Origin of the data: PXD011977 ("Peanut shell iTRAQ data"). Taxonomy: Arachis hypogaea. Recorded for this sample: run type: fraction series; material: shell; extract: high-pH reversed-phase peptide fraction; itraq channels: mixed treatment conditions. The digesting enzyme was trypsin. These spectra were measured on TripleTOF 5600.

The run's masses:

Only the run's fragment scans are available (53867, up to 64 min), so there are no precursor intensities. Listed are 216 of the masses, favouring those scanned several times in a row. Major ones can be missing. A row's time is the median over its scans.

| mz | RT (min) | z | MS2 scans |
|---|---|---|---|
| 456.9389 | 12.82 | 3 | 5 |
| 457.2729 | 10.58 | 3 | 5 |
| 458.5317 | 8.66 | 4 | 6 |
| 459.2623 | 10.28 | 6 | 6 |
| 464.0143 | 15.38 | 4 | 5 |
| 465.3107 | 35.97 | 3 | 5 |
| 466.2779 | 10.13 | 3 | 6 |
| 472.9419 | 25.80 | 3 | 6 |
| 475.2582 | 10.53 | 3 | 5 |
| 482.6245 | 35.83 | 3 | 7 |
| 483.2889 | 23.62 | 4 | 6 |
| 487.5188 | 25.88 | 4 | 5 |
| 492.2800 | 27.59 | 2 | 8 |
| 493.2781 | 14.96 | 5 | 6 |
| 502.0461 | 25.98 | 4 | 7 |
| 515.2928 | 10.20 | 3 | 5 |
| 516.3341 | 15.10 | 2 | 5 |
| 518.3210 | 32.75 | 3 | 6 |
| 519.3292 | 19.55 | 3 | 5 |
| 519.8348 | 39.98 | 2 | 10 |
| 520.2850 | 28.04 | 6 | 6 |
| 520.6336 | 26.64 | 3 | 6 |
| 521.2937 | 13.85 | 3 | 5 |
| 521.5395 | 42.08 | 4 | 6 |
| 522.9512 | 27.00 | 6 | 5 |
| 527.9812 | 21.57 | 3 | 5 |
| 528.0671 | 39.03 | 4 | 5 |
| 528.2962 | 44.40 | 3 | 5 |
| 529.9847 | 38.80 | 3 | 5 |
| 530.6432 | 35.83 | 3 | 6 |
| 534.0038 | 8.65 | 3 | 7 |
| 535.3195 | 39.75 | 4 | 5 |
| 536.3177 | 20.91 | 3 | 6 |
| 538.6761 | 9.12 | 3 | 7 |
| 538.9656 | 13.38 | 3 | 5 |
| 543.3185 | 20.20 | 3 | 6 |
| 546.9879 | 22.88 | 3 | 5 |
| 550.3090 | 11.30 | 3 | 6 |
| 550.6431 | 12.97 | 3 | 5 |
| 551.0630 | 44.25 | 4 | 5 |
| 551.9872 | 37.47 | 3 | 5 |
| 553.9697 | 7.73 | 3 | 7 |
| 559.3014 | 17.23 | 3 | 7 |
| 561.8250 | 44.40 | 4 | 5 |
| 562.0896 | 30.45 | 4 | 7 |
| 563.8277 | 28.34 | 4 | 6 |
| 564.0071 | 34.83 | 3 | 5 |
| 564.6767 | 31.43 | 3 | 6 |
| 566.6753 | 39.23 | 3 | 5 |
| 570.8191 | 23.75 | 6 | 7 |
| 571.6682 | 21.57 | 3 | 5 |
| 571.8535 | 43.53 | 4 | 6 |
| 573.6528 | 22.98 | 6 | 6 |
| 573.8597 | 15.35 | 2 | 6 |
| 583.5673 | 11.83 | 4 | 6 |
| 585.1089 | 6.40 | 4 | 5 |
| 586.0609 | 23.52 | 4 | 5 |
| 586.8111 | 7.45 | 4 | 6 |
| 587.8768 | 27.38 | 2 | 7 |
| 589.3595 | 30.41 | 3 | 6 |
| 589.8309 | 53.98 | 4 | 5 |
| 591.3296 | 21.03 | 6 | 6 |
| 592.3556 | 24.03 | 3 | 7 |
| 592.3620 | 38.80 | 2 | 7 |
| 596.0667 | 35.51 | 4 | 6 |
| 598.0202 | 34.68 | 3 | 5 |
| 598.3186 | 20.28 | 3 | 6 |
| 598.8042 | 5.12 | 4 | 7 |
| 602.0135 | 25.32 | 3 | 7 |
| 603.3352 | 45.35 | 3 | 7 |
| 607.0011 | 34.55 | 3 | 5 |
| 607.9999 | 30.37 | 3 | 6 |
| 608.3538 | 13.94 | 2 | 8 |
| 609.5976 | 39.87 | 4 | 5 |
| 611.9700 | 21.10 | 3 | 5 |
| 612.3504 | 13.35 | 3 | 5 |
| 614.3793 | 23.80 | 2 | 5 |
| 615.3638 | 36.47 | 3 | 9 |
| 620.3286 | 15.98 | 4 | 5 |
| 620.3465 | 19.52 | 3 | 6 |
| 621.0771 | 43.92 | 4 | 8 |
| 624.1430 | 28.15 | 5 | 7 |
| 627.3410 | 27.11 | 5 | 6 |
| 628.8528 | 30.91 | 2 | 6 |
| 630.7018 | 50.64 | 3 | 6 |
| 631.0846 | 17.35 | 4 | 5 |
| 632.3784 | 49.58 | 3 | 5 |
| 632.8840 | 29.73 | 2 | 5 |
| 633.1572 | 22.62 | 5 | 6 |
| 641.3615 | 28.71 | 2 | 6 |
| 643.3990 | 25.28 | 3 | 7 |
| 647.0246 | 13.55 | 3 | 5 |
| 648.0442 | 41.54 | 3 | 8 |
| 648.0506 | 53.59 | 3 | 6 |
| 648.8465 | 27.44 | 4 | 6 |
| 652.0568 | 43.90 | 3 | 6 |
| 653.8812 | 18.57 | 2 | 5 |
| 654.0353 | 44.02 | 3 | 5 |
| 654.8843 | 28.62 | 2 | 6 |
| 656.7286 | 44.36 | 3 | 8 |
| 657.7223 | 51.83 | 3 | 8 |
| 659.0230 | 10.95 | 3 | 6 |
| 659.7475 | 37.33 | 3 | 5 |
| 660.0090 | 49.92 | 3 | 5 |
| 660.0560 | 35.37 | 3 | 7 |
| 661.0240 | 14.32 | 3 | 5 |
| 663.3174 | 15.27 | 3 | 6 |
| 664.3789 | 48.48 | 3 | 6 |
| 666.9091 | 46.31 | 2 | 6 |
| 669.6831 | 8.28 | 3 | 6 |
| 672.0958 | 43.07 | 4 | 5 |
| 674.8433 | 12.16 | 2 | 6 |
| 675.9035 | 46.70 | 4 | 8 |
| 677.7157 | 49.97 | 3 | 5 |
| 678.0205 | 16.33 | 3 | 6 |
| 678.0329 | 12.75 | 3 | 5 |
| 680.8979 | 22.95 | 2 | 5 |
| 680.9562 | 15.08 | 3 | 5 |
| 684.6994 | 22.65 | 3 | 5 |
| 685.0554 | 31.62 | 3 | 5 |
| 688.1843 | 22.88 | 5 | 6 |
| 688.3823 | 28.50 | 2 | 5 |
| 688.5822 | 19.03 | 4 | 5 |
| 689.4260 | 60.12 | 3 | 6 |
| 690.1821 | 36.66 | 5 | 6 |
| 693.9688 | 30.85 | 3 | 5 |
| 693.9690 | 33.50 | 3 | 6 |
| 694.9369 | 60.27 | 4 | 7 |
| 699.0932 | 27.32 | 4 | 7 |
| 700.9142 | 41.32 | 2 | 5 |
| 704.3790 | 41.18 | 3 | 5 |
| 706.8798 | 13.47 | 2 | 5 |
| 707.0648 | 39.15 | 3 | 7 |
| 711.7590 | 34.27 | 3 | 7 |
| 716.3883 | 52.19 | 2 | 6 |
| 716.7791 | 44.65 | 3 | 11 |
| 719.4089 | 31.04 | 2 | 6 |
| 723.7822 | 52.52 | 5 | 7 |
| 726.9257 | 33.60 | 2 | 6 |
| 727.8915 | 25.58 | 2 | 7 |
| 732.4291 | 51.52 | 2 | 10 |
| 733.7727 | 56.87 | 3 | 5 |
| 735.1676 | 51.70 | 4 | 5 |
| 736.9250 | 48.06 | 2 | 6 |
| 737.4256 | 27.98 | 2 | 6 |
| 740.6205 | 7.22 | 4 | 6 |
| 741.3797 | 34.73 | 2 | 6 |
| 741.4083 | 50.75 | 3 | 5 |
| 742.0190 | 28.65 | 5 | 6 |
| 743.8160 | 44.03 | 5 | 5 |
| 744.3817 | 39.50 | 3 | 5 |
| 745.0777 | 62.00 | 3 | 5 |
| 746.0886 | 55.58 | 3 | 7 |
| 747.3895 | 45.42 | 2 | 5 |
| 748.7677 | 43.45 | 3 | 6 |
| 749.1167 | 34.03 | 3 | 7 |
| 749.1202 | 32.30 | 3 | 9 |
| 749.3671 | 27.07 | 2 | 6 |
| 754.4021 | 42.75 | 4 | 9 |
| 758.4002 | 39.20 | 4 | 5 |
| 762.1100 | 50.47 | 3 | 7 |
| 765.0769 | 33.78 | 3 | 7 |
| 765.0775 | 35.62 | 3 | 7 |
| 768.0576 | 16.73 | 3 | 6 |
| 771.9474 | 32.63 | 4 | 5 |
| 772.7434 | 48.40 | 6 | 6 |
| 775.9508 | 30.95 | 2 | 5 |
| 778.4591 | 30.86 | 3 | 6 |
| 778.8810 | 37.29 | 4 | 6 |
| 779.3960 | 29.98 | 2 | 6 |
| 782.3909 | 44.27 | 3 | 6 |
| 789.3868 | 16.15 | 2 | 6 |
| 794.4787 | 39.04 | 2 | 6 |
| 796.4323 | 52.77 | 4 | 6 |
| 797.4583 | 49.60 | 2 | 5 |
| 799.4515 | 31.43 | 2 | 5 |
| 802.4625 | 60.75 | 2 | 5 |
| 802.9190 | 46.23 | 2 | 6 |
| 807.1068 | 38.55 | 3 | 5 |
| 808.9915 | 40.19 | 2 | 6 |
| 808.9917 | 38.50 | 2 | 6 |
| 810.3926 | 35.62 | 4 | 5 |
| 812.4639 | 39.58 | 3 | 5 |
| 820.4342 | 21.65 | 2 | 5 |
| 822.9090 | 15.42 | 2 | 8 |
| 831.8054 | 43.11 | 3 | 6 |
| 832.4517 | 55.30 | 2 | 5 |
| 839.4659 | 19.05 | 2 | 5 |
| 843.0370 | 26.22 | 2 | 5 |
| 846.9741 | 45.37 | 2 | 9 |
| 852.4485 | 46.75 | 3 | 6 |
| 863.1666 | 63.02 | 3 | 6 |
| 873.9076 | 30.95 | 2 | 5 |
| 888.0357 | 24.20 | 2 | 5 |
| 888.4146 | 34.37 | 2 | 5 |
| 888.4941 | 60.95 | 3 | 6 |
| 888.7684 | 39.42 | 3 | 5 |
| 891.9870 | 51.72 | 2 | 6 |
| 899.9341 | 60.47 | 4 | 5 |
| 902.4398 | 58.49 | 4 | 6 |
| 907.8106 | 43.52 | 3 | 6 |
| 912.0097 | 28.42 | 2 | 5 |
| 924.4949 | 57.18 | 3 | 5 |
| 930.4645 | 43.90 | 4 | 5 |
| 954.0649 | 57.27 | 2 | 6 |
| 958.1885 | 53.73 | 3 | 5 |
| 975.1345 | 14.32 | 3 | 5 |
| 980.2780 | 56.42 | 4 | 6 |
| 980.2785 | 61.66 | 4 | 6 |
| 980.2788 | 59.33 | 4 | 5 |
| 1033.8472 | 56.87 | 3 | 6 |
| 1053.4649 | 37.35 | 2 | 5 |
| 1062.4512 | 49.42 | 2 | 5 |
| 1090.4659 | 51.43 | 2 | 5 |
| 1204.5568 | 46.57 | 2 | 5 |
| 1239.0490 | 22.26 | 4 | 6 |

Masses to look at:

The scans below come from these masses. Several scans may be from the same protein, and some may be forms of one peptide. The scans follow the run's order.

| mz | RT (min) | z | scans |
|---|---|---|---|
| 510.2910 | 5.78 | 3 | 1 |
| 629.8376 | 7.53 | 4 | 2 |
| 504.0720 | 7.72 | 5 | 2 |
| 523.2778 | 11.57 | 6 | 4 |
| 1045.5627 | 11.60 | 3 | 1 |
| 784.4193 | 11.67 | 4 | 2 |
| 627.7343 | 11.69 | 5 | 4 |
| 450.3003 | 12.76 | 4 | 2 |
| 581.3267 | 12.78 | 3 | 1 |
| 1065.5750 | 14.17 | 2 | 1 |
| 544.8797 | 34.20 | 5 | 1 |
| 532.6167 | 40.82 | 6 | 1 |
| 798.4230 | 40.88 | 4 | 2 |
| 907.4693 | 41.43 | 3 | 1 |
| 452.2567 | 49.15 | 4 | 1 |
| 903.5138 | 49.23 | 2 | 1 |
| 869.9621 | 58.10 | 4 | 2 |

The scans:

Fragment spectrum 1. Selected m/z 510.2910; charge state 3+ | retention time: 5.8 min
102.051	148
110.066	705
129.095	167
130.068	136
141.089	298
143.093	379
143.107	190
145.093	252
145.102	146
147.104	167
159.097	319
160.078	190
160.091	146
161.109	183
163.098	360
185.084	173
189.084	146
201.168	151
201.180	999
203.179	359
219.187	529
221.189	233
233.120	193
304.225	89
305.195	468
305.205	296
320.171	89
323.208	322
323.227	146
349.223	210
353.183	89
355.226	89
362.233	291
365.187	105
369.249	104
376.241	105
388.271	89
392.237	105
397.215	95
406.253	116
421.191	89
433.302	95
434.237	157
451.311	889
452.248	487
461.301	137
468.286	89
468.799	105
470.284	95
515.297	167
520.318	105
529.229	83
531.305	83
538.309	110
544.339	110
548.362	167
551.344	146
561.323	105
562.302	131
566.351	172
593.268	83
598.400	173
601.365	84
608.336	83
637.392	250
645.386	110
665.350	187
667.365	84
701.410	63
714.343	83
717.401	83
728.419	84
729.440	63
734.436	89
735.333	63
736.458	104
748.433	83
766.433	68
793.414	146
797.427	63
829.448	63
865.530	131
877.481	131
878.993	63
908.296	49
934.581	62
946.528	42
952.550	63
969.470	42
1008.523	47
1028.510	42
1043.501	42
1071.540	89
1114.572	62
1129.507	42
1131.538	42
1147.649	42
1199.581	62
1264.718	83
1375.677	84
Peptide: [iTRAQ8plex]-M[Oxidation]VNQVADK[iTRAQ8plex] [0.90]
Explained peaks: {"451.31": "y1", "452.25": "b1", "637.39": "y3", "665.35": "b3", "566.35": "y2", "793.41": "b4", "736.46": "y4", "601.37": "b3-CH4SO"}

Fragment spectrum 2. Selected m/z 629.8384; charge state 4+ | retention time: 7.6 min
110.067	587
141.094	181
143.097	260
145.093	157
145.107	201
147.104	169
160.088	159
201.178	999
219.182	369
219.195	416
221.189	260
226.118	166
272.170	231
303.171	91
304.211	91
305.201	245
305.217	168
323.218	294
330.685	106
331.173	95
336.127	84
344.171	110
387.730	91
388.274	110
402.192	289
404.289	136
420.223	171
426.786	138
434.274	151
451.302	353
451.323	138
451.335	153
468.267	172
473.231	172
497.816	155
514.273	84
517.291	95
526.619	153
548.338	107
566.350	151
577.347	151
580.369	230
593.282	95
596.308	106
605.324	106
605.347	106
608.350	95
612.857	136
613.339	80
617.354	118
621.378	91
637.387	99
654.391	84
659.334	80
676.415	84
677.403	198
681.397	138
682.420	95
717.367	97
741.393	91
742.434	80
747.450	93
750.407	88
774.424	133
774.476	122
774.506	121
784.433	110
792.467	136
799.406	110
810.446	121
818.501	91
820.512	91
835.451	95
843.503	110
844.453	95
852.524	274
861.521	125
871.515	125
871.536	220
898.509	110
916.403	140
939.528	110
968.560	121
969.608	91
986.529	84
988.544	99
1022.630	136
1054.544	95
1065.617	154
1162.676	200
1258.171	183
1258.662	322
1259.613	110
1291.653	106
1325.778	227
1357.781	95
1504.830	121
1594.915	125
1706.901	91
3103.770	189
Peptide: [iTRAQ8plex]-K[iTRAQ8plex]DGLMATHDEETEK[iTRAQ8plex] [0.90]
Explained peaks: {"1258.66": "prec²⁺", "852.52": "b2", "580.37": "y2", "1325.78": "b7", "526.62": "b9³⁺", "577.35": "b5²⁺", "681.40": "y3", "451.32": "y1", "612.86": "b6²⁺", "1022.63": "b4", "810.45": "y4", "1706.90": "b10", "654.39": "b7-H2O²⁺"}

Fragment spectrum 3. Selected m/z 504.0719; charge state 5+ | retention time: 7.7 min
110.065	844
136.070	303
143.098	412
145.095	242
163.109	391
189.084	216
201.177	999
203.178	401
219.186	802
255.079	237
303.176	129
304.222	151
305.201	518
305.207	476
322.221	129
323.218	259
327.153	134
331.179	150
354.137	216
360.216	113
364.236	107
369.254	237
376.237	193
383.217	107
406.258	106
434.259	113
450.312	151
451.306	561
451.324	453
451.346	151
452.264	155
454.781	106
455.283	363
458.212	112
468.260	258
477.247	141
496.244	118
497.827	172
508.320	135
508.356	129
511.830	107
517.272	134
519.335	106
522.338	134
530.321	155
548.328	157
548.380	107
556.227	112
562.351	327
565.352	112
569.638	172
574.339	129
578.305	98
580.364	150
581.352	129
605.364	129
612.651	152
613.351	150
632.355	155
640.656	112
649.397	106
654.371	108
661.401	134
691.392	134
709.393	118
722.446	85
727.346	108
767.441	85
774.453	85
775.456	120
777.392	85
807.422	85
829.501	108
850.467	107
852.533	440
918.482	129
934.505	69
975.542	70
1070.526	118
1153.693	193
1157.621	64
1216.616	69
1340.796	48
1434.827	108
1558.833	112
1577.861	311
The same neutral mass as scan 2, in a different charge state and at about the same time. Recurring here: that scan's b2, y1 and y2.
Peptide: [iTRAQ8plex]-K[iTRAQ8plex]DGLMATHDEETEK[iTRAQ8plex] [0.99]
Explained peaks: {"451.32": "y1", "852.53": "b2", "455.28": "b3²⁺", "562.35": "y2-H2O", "1577.86": "b9", "369.25": "b1²⁺", "1153.69": "b5", "569.64": "b10³⁺", "612.65": "b11³⁺", "580.36": "y2", "918.48": "b11²⁺", "654.37": "b7-H2O²⁺", "511.83": "b4²⁺"}

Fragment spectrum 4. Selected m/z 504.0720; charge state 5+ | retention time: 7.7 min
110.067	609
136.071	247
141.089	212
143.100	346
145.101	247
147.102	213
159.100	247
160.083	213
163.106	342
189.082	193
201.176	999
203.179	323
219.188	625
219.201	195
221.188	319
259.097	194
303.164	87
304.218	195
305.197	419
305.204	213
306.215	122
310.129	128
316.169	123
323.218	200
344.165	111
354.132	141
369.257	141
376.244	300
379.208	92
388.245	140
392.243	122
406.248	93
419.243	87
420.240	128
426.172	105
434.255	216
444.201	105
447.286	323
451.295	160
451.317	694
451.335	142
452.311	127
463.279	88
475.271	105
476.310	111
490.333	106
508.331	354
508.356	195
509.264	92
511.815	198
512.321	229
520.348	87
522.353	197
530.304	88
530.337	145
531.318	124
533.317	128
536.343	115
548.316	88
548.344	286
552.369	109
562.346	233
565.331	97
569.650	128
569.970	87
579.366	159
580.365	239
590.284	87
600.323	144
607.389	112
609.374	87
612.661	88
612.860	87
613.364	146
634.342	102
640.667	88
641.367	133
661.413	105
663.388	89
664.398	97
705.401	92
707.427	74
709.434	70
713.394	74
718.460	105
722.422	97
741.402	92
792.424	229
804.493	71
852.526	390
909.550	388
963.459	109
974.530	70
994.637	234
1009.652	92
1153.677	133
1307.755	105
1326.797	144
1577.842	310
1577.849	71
The same precursor as scan 3 and at about the same time. The peaks in common include scan 3's b1²⁺, b2, b5, b9, b11³⁺, y1 and y2.
Peptide: [iTRAQ8plex]-K[iTRAQ8plex]DGLMATHDEETEK[iTRAQ8plex] [0.90]
Explained peaks: {"451.32": "y1", "852.53": "b2", "909.55": "b3", "580.37": "y2", "562.35": "y2-H2O", "512.32": "b4²⁺ iso1", "792.42": "y4-H2O", "511.82": "b4²⁺", "369.26": "b1²⁺", "1153.68": "b5", "1307.76": "b7-H2O", "663.39": "b7²⁺", "612.66": "b11³⁺", "612.86": "b6²⁺", "1577.85": "b9"}

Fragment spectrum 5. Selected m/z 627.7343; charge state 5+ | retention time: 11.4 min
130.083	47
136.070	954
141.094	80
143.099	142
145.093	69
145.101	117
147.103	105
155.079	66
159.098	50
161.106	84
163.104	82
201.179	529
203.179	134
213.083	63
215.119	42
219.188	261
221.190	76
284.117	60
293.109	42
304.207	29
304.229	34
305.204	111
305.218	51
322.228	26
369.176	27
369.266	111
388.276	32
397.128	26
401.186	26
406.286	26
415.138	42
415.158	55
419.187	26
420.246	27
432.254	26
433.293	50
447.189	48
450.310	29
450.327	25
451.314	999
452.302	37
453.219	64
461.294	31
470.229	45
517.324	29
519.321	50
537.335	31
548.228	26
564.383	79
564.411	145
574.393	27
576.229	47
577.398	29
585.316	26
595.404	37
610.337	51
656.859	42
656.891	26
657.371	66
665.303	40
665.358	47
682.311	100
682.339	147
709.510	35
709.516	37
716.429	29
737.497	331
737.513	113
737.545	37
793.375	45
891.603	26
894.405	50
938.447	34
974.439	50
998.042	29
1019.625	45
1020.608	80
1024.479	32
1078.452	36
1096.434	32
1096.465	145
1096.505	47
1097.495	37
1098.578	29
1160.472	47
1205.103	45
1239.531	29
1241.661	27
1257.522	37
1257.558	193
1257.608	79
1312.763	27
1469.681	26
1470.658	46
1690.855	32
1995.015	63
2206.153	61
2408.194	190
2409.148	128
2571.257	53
Peptide: [iTRAQ8plex]-K[iTRAQ8plex]PGEYEPSERPDPDSDYIK[iTRAQ8plex] [0.90]
Explained peaks: {"451.31": "y1", "2408.19": "b16", "564.41": "y2", "737.51": "b1", "369.27": "b1²⁺", "2206.15": "b14", "2571.26": "b17", "447.19": "internal PGEY", "665.36": "b12³⁺", "656.86": "b6²⁺", "709.52": "a1", "1312.76": "b6", "891.60": "b3"}

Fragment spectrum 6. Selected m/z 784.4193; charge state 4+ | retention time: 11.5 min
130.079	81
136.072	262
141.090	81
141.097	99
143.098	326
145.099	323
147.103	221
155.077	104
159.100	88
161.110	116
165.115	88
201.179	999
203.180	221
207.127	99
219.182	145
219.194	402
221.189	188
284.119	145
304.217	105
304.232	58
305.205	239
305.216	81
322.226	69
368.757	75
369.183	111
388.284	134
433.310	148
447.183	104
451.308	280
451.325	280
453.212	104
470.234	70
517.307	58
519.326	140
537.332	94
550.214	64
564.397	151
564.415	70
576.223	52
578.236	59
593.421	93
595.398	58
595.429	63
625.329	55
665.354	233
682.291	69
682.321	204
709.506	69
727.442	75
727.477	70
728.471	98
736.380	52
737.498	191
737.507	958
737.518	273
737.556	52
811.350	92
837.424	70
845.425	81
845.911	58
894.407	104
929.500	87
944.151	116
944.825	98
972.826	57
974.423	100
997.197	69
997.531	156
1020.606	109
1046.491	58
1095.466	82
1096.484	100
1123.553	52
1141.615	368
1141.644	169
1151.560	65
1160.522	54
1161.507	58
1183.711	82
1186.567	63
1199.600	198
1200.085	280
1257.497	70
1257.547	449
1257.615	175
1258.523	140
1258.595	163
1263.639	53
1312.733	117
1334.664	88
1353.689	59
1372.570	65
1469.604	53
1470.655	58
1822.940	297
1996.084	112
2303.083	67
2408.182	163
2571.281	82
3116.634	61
The same neutral mass as scan 5, at another charge and at about the same time. Recurring here: that scan's b1, b12³⁺, b16, b17, y1 and y2.
Peptide: [iTRAQ8plex]-K[iTRAQ8plex]PGEYEPSERPDPDSDYIK[iTRAQ8plex] [0.90]
Explained peaks: {"1141.62": "y7", "1822.94": "y13", "451.33": "y1", "737.52": "b1", "665.35": "b12³⁺", "1199.60": "y18²⁺", "2408.18": "b16", "997.53": "b12²⁺", "564.40": "y2", "433.31": "y1-H2O", "1312.73": "b6", "2571.28": "b17", "1183.71": "b5", "305.22": "tag ion", "727.48": "y3", "709.51": "a1", "1353.69": "y9"}

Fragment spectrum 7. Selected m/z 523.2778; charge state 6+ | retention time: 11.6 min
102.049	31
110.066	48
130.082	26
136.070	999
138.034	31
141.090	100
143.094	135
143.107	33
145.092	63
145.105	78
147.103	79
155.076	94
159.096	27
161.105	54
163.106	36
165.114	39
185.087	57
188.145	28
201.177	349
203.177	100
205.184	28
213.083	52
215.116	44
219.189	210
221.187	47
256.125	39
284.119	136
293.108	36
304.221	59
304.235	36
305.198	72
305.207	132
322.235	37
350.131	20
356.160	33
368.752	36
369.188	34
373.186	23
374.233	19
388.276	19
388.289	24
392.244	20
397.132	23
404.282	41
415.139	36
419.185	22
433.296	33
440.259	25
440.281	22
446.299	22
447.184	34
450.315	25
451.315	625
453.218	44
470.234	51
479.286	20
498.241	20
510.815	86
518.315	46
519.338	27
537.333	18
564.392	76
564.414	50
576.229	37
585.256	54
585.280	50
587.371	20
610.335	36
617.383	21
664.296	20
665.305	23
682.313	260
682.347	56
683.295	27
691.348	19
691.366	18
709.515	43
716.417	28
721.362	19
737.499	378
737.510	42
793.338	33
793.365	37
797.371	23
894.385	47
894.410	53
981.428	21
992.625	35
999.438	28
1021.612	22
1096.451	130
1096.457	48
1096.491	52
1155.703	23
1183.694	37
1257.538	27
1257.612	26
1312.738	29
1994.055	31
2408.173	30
The same neutral mass as scan 5, at another charge and at about the same time. Shared peaks include that scan's b1, b6, b16 and y1.
Peptide: [iTRAQ8plex]-K[iTRAQ8plex]PGEYEPSERPDPDSDYIK[iTRAQ8plex] [0.99]
Explained peaks: {"451.32": "y1", "510.82": "b4²⁺", "564.39": "y2", "709.52": "a1", "737.51": "b1", "1183.69": "b5", "1994.06": "b12", "2408.17": "b16", "1312.74": "b6", "446.30": "b3²⁺"}

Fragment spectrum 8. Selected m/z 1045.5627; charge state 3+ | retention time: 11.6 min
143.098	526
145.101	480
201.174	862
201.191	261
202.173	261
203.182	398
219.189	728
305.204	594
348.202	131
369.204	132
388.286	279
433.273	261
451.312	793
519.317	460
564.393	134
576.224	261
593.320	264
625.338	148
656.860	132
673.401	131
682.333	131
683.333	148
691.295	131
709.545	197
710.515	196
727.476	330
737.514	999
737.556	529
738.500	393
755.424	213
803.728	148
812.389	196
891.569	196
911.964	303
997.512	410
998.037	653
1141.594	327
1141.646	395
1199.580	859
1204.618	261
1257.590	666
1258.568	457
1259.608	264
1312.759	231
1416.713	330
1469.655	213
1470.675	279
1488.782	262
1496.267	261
Same neutral mass as scan 6, in a different charge state and at about the same time. Recurring here: that scan's b1, b6, b12²⁺, y2, y3, y7 and y18²⁺.
Peptide: [iTRAQ8plex]-K[iTRAQ8plex]PGEYEPSERPDPDSDYIK[iTRAQ8plex] [0.90]
Explained peaks: {"737.51": "b1", "1199.58": "y18²⁺", "451.31": "y1", "997.51": "b12²⁺", "727.48": "y3", "1141.59": "y7", "911.96": "y13²⁺", "1204.62": "b16²⁺", "1312.76": "b6", "564.39": "y2", "656.86": "b6²⁺", "691.30": "internal PDSDYI"}

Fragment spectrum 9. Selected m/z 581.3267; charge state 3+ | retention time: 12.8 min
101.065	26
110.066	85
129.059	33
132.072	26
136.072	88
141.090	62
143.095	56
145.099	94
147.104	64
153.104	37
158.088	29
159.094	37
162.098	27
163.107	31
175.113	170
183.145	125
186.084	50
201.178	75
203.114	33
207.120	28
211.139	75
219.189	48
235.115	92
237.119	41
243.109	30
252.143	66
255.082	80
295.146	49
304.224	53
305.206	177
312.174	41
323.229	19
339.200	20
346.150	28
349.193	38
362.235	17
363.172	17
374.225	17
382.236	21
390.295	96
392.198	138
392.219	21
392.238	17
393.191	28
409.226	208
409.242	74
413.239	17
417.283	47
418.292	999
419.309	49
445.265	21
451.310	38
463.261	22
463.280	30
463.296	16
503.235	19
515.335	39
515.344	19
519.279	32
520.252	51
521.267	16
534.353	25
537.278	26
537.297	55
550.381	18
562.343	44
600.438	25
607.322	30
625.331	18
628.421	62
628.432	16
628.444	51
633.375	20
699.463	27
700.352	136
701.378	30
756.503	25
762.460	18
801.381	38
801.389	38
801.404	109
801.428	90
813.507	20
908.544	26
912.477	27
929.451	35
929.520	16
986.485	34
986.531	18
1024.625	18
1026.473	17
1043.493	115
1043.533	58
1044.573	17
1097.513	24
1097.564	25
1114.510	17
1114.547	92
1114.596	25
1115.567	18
Peptide: [iTRAQ8plex]-IPLAGGQTYQPHR [0.99]
Explained peaks: {"418.29": "b1", "409.23": "y3", "392.20": "y3-NH3", "700.35": "y5", "1043.49": "y9", "801.40": "y6", "390.30": "a1", "235.12": "internal PH", "1114.55": "y10", "136.07": "imm(Y)", "537.30": "y4", "520.25": "y4-NH3", "186.08": "internal GQ", "295.15": "y2-NH3", "312.17": "y2", "929.45": "y7", "986.49": "y8", "243.11": "internal GGQ", "158.09": "y1-NH3", "699.46": "b4", "600.44": "a3", "756.50": "b5", "1097.51": "y10-NH3", "813.51": "b6", "339.20": "internal PLAG", "515.34": "b2", "1024.63": "b8-H2O", "1026.47": "y9-NH3", "363.17": "internal QPH", "628.43": "b3"}

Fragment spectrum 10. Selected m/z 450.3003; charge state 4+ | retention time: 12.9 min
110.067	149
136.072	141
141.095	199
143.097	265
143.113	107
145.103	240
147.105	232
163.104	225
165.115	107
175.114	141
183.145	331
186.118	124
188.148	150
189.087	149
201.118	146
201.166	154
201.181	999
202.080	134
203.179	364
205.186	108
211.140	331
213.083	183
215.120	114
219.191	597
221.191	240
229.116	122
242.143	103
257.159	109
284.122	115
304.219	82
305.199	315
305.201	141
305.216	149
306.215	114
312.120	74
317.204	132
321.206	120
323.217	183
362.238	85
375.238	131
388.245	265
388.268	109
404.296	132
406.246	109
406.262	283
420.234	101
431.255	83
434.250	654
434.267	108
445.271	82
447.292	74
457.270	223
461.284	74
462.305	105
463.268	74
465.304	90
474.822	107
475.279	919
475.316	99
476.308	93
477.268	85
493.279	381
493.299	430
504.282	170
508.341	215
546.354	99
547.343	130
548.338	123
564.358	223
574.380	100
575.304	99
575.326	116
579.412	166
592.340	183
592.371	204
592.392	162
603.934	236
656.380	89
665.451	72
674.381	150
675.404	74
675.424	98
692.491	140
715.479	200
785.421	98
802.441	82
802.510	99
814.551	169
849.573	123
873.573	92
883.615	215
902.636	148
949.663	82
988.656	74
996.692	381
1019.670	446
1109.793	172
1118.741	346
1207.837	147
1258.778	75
Peptide: [iTRAQ8plex]-TSVPLLK[iTRAQ8plex]K[iTRAQ8plex] [0.70]
Explained peaks: {"475.28": "b2-H2O", "493.30": "b2", "996.69": "y3", "406.26": "b1", "603.93": "y5²⁺", "564.36": "a3", "883.62": "y2", "592.37": "b3", "1109.79": "y4", "305.22": "tag ion", "802.51": "b5", "465.30": "a2", "665.45": "b7-H2O²⁺"}

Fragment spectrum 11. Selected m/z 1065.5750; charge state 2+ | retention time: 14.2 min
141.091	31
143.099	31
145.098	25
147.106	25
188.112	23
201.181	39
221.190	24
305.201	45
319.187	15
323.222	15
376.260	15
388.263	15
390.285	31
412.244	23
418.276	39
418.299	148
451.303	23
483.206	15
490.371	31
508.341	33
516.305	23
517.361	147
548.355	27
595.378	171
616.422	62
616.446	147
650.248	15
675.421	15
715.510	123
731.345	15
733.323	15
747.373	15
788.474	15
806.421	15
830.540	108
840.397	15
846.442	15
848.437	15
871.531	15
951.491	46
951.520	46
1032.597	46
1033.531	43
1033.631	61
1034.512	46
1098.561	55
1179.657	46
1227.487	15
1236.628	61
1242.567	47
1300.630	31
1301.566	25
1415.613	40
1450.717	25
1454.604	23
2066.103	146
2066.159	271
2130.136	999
Peptide: [iTRAQ8plex]-IVVVDSDM[Oxidation]PSGDSGK[iTRAQ8plex] [0.99]
Explained peaks: {"2130.14": "prec", "595.38": "y3", "418.30": "b1", "517.36": "b2", "715.51": "b4", "830.54": "b5", "616.42": "b3", "1098.56": "y8", "951.49": "y7", "1032.60": "b7", "1415.61": "y11", "508.34": "y2", "1300.63": "y10"}

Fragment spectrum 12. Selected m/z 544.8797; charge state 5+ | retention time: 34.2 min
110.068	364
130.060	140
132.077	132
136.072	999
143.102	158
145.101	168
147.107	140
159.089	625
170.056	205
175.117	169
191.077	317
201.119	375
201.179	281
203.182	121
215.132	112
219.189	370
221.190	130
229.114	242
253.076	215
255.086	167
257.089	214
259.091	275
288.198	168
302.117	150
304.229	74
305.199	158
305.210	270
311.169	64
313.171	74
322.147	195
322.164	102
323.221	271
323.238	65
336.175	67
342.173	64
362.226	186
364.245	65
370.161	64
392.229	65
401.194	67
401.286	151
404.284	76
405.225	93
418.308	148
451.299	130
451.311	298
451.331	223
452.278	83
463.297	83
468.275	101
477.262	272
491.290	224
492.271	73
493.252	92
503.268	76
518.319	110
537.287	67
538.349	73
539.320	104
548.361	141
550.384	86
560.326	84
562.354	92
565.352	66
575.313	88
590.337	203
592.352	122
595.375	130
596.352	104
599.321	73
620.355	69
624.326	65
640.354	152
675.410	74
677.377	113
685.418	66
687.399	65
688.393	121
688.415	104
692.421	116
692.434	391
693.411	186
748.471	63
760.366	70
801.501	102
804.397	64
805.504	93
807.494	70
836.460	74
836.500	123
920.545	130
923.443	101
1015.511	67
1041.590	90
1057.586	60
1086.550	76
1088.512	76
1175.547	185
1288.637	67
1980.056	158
Peptide: [iTRAQ8plex]-YWDLYSSESLDHDLPGHLLR [0.90]
Explained peaks: {"159.09": "imm(W)", "110.07": "imm(H)", "305.21": "tag ion", "175.12": "y1", "288.20": "y2", "401.29": "y3", "595.38": "y5", "920.55": "y8", "692.42": "y6", "468.28": "b1", "805.50": "y7", "538.35": "y4", "1057.59": "y9"}

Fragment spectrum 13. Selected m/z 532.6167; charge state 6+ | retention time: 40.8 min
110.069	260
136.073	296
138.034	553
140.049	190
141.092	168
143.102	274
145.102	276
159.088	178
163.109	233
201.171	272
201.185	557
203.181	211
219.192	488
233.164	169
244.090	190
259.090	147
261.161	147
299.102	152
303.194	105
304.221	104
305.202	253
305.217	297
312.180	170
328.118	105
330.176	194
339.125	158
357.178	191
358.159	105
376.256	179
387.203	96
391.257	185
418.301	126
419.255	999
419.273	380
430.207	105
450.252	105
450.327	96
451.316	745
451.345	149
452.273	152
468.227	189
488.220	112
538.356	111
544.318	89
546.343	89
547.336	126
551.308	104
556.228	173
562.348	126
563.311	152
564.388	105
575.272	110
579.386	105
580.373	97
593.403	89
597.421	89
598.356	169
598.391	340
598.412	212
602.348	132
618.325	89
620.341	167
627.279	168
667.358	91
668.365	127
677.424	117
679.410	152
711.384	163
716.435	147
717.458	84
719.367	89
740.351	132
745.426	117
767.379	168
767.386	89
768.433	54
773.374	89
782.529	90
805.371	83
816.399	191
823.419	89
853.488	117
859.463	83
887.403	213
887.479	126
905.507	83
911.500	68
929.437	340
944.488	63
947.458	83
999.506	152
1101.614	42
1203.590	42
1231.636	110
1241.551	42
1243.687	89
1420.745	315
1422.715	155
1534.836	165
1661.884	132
Peptide: [iTRAQ8plex]-NPDDGGSIIQDLQISTMFTHHQK[iTRAQ8plex] [0.90]
Explained peaks: {"419.26": "b1", "451.32": "y1", "929.44": "b7-H2O", "1420.75": "y9", "110.07": "imm(H)", "357.18": "internal IQD", "391.26": "a1", "716.44": "y3", "1661.88": "y11", "562.35": "y2-NH3", "853.49": "y4", "579.39": "y2", "551.31": "y6²⁺", "667.36": "y8²⁺", "1101.61": "y6"}

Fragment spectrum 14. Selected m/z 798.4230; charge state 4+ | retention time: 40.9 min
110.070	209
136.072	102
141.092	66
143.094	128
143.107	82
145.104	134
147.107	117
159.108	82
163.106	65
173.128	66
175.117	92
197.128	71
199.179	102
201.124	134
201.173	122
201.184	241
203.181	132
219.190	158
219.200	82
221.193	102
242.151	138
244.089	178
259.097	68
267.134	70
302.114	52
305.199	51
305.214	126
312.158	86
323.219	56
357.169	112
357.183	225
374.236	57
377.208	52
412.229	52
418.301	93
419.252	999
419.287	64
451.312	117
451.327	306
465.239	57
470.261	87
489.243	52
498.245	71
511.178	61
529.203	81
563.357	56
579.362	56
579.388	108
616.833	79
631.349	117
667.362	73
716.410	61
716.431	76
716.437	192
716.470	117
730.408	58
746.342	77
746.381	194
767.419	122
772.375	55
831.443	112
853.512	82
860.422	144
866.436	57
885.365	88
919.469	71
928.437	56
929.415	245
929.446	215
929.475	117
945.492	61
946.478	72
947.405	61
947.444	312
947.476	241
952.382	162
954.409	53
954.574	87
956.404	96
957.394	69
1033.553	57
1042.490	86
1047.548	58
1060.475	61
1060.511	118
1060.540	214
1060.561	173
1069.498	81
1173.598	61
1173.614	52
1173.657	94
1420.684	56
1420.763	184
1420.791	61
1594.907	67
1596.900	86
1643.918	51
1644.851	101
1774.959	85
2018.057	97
Same neutral mass as scan 13, in a different charge state and at about the same time. Recurring here: scan 13's b1, y1, y2, y3 and y8²⁺.
Peptide: [iTRAQ8plex]-NPDDGGSIIQDLQISTMFTHHQK[iTRAQ8plex] [0.99]
Explained peaks: {"419.25": "b1", "947.44": "b7", "929.42": "b7-H2O", "110.07": "imm(H)", "716.44": "y3", "860.42": "b6", "305.21": "tag ion", "767.42": "y10²⁺", "1060.51": "b8", "451.31": "y1", "831.44": "y11²⁺", "579.39": "y2", "1644.85": "y11-NH3", "2018.06": "y14", "470.26": "internal IIQD", "1042.49": "b8-H2O", "1774.96": "y12", "616.83": "y7²⁺", "667.36": "y8²⁺", "945.49": "y13²⁺", "1173.60": "b9"}

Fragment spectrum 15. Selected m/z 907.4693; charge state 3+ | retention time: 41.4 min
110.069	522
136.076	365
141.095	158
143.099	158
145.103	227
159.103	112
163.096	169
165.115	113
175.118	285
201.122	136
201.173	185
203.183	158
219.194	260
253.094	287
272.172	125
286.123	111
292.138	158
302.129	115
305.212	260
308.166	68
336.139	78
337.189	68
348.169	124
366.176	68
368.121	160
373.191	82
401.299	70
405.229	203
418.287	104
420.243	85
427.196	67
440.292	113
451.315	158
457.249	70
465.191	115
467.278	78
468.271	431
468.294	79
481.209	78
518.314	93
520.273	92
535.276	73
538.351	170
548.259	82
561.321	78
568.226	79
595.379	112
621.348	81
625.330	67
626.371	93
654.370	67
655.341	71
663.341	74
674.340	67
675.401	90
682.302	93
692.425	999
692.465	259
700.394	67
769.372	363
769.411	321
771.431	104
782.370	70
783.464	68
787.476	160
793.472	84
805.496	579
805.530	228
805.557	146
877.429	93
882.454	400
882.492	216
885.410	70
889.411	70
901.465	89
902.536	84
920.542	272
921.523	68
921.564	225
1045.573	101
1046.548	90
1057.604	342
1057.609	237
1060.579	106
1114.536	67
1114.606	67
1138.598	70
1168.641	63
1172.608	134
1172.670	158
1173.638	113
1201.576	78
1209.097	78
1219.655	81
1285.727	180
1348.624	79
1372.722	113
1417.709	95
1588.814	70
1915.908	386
Same neutral mass as scan 12, in a different charge state, but 7 min later. Shared peaks include that scan's b1, y1, y4, y5, y6, y7, y8 and y9.
Peptide: [iTRAQ8plex]-YWDLYSSESLDHDLPGHLLR [0.99]
Explained peaks: {"692.43": "y6", "805.50": "y7", "110.07": "imm(H)", "468.27": "b1", "882.45": "b4", "136.08": "imm(Y)", "769.37": "b3", "1057.60": "y9", "175.12": "y1", "920.54": "y8", "305.21": "tag ion", "1285.73": "y11", "538.35": "y4", "368.12": "internal DHD", "292.14": "internal PGH", "1172.61": "y10", "1372.72": "y12", "595.38": "y5", "626.37": "a2", "675.40": "y6-NH3", "901.47": "prec-H2O³⁺", "902.54": "y8-H2O", "1348.62": "b8", "1201.58": "b7-H2O", "1588.81": "y14", "366.18": "internal LDH", "1114.54": "b6-H2O"}

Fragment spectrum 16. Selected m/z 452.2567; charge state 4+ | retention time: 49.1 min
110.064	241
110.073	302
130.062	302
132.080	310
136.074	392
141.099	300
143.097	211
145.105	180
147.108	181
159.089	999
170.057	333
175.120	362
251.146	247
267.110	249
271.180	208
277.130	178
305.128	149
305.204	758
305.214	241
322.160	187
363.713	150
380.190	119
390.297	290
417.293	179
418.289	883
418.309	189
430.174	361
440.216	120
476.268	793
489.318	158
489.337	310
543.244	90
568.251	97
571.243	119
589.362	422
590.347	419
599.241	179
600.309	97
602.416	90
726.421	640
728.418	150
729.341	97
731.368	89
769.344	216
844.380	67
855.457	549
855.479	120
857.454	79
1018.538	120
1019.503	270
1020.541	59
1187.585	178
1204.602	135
Peptide: [iTRAQ8plex]-LALWYEHLGMIR [0.99]
Explained peaks: {"476.27": "y4", "855.46": "y7", "136.07": "imm(Y)", "175.12": "y1", "430.17": "internal YEH", "489.34": "b2", "110.07": "imm(H)", "267.11": "internal EH", "305.21": "tag ion", "271.18": "y2-NH3", "1187.59": "y9-NH3", "363.71": "y6²⁺", "1204.60": "y9"}

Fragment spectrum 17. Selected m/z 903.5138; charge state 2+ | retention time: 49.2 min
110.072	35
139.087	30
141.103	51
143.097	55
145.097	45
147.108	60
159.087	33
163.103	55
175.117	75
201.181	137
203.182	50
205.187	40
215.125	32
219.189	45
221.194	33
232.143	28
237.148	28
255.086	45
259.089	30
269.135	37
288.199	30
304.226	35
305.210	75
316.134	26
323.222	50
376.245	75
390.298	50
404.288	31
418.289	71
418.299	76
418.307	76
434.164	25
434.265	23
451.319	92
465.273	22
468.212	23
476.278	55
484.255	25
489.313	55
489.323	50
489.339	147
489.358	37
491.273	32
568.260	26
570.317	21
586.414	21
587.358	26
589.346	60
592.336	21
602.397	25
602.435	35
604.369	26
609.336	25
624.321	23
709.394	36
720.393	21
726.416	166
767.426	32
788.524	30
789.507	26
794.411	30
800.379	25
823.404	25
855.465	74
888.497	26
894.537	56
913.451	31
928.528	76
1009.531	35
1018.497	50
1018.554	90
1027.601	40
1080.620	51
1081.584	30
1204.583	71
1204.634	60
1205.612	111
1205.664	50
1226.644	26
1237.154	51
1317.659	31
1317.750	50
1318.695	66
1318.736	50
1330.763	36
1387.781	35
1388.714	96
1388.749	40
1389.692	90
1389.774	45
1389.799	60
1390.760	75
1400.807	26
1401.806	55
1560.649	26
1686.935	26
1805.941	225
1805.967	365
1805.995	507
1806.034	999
The same neutral mass as scan 16, at another charge and at about the same time. Shared peaks include that scan's b2, y1, y7 and y9.
Peptide: [iTRAQ8plex]-LALWYEHLGMIR [0.99]
Explained peaks: {"726.42": "y6", "489.34": "b2", "1388.71": "y11", "418.30": "b1", "175.12": "y1", "855.47": "y7", "1204.58": "y9", "589.35": "y5", "1080.62": "b6", "1018.50": "y8", "390.30": "a1", "1330.76": "b8", "709.39": "y6-NH3", "110.07": "imm(H)", "1387.78": "b9", "1317.66": "y10", "288.20": "y2", "609.34": "b7²⁺"}

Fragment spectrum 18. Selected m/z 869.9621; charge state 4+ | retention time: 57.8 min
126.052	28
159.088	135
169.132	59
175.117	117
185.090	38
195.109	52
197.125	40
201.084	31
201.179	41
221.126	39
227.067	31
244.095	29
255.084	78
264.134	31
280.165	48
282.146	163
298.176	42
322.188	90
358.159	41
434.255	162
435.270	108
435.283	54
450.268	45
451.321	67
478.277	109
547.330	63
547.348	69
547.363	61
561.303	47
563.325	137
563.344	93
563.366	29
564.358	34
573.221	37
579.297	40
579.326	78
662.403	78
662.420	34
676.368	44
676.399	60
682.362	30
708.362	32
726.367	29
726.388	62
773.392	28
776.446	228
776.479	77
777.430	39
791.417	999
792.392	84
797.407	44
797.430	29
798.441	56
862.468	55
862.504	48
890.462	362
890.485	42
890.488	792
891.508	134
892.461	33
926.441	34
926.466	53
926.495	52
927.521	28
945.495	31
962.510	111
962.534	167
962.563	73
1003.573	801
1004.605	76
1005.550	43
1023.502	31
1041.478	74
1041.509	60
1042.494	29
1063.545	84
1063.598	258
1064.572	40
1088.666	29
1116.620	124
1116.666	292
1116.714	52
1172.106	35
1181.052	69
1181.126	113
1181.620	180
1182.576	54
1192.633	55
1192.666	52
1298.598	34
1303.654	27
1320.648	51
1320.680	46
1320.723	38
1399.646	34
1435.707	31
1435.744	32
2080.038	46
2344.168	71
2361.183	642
Peptide: [iTRAQ8plex]-ELEDVIIPPSPVTFAEDQETWNVQLFR [0.99]
Explained peaks: {"791.42": "b4", "1003.57": "b6", "2361.18": "y20", "1116.67": "b7", "776.45": "y6", "282.15": "internal PPS", "434.26": "b1", "563.33": "y4", "175.12": "y1", "962.51": "y7", "435.27": "y3", "322.19": "y2", "662.40": "y5", "2344.17": "y20-NH3", "547.35": "b2", "1192.63": "y9", "2080.04": "y17", "1320.68": "y10", "676.37": "b3", "890.49": "b5", "298.18": "internal PVT", "1172.11": "y20-H2O²⁺", "945.50": "y7-NH3", "1435.71": "y11", "264.13": "internal PPS-H2O", "1088.67": "a7", "244.10": "internal DQ", "773.39": "b4-H2O", "1303.65": "y10-NH3"}

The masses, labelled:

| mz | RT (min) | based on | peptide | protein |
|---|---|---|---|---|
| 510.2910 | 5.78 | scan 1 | [iTRAQ8plex]-M[Oxidation]VNQVADK[iTRAQ8plex] | plda2 |
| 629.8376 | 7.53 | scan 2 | [iTRAQ8plex]-K[iTRAQ8plex]DGLMATHDEETEK[iTRAQ8plex] | plda2 |
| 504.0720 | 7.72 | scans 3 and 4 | [iTRAQ8plex]-K[iTRAQ8plex]DGLMATHDEETEK[iTRAQ8plex] | plda2 |
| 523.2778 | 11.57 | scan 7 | [iTRAQ8plex]-K[iTRAQ8plex]PGEYEPSERPDPDSDYIK[iTRAQ8plex] | plda2 |
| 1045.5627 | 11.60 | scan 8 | [iTRAQ8plex]-K[iTRAQ8plex]PGEYEPSERPDPDSDYIK[iTRAQ8plex] | plda2 |
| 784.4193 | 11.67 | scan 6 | [iTRAQ8plex]-K[iTRAQ8plex]PGEYEPSERPDPDSDYIK[iTRAQ8plex] | plda2 |
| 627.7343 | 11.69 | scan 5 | [iTRAQ8plex]-K[iTRAQ8plex]PGEYEPSERPDPDSDYIK[iTRAQ8plex] | plda2 |
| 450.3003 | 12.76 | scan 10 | [iTRAQ8plex]-TSVPLLK[iTRAQ8plex]K[iTRAQ8plex] (uncertain) | plda2, if the peptide is right |
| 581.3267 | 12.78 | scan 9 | [iTRAQ8plex]-IPLAGGQTYQPHR | plda2 |
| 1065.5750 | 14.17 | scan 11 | [iTRAQ8plex]-IVVVDSDM[Oxidation]PSGDSGK[iTRAQ8plex] | plda2 |
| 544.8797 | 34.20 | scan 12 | [iTRAQ8plex]-YWDLYSSESLDHDLPGHLLR | plda2 |
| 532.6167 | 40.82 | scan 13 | [iTRAQ8plex]-NPDDGGSIIQDLQISTMFTHHQK[iTRAQ8plex] | plda2 |
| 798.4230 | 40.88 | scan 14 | [iTRAQ8plex]-NPDDGGSIIQDLQISTMFTHHQK[iTRAQ8plex] | plda2 |
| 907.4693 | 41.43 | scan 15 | [iTRAQ8plex]-YWDLYSSESLDHDLPGHLLR | plda2 |
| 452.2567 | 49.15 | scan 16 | [iTRAQ8plex]-LALWYEHLGMIR | plda2 |
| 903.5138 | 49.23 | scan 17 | [iTRAQ8plex]-LALWYEHLGMIR | plda2 |
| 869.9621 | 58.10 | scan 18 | [iTRAQ8plex]-ELEDVIIPPSPVTFAEDQETWNVQLFR | plda2 |

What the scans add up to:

- Scans 1, 2, 3, 4, 5, 6, 7, 8, 9, 11, 12, 13, 14, 15, 16, 17 and 18: 9 peptides of Phospholipase D (plda2, Q2HWT8). These scans cover residues 196-208, 282-295, 310-347, 439-465, 628-646, 714-725 and 739-766 of its 807 residues. Scan 10 may belong here too.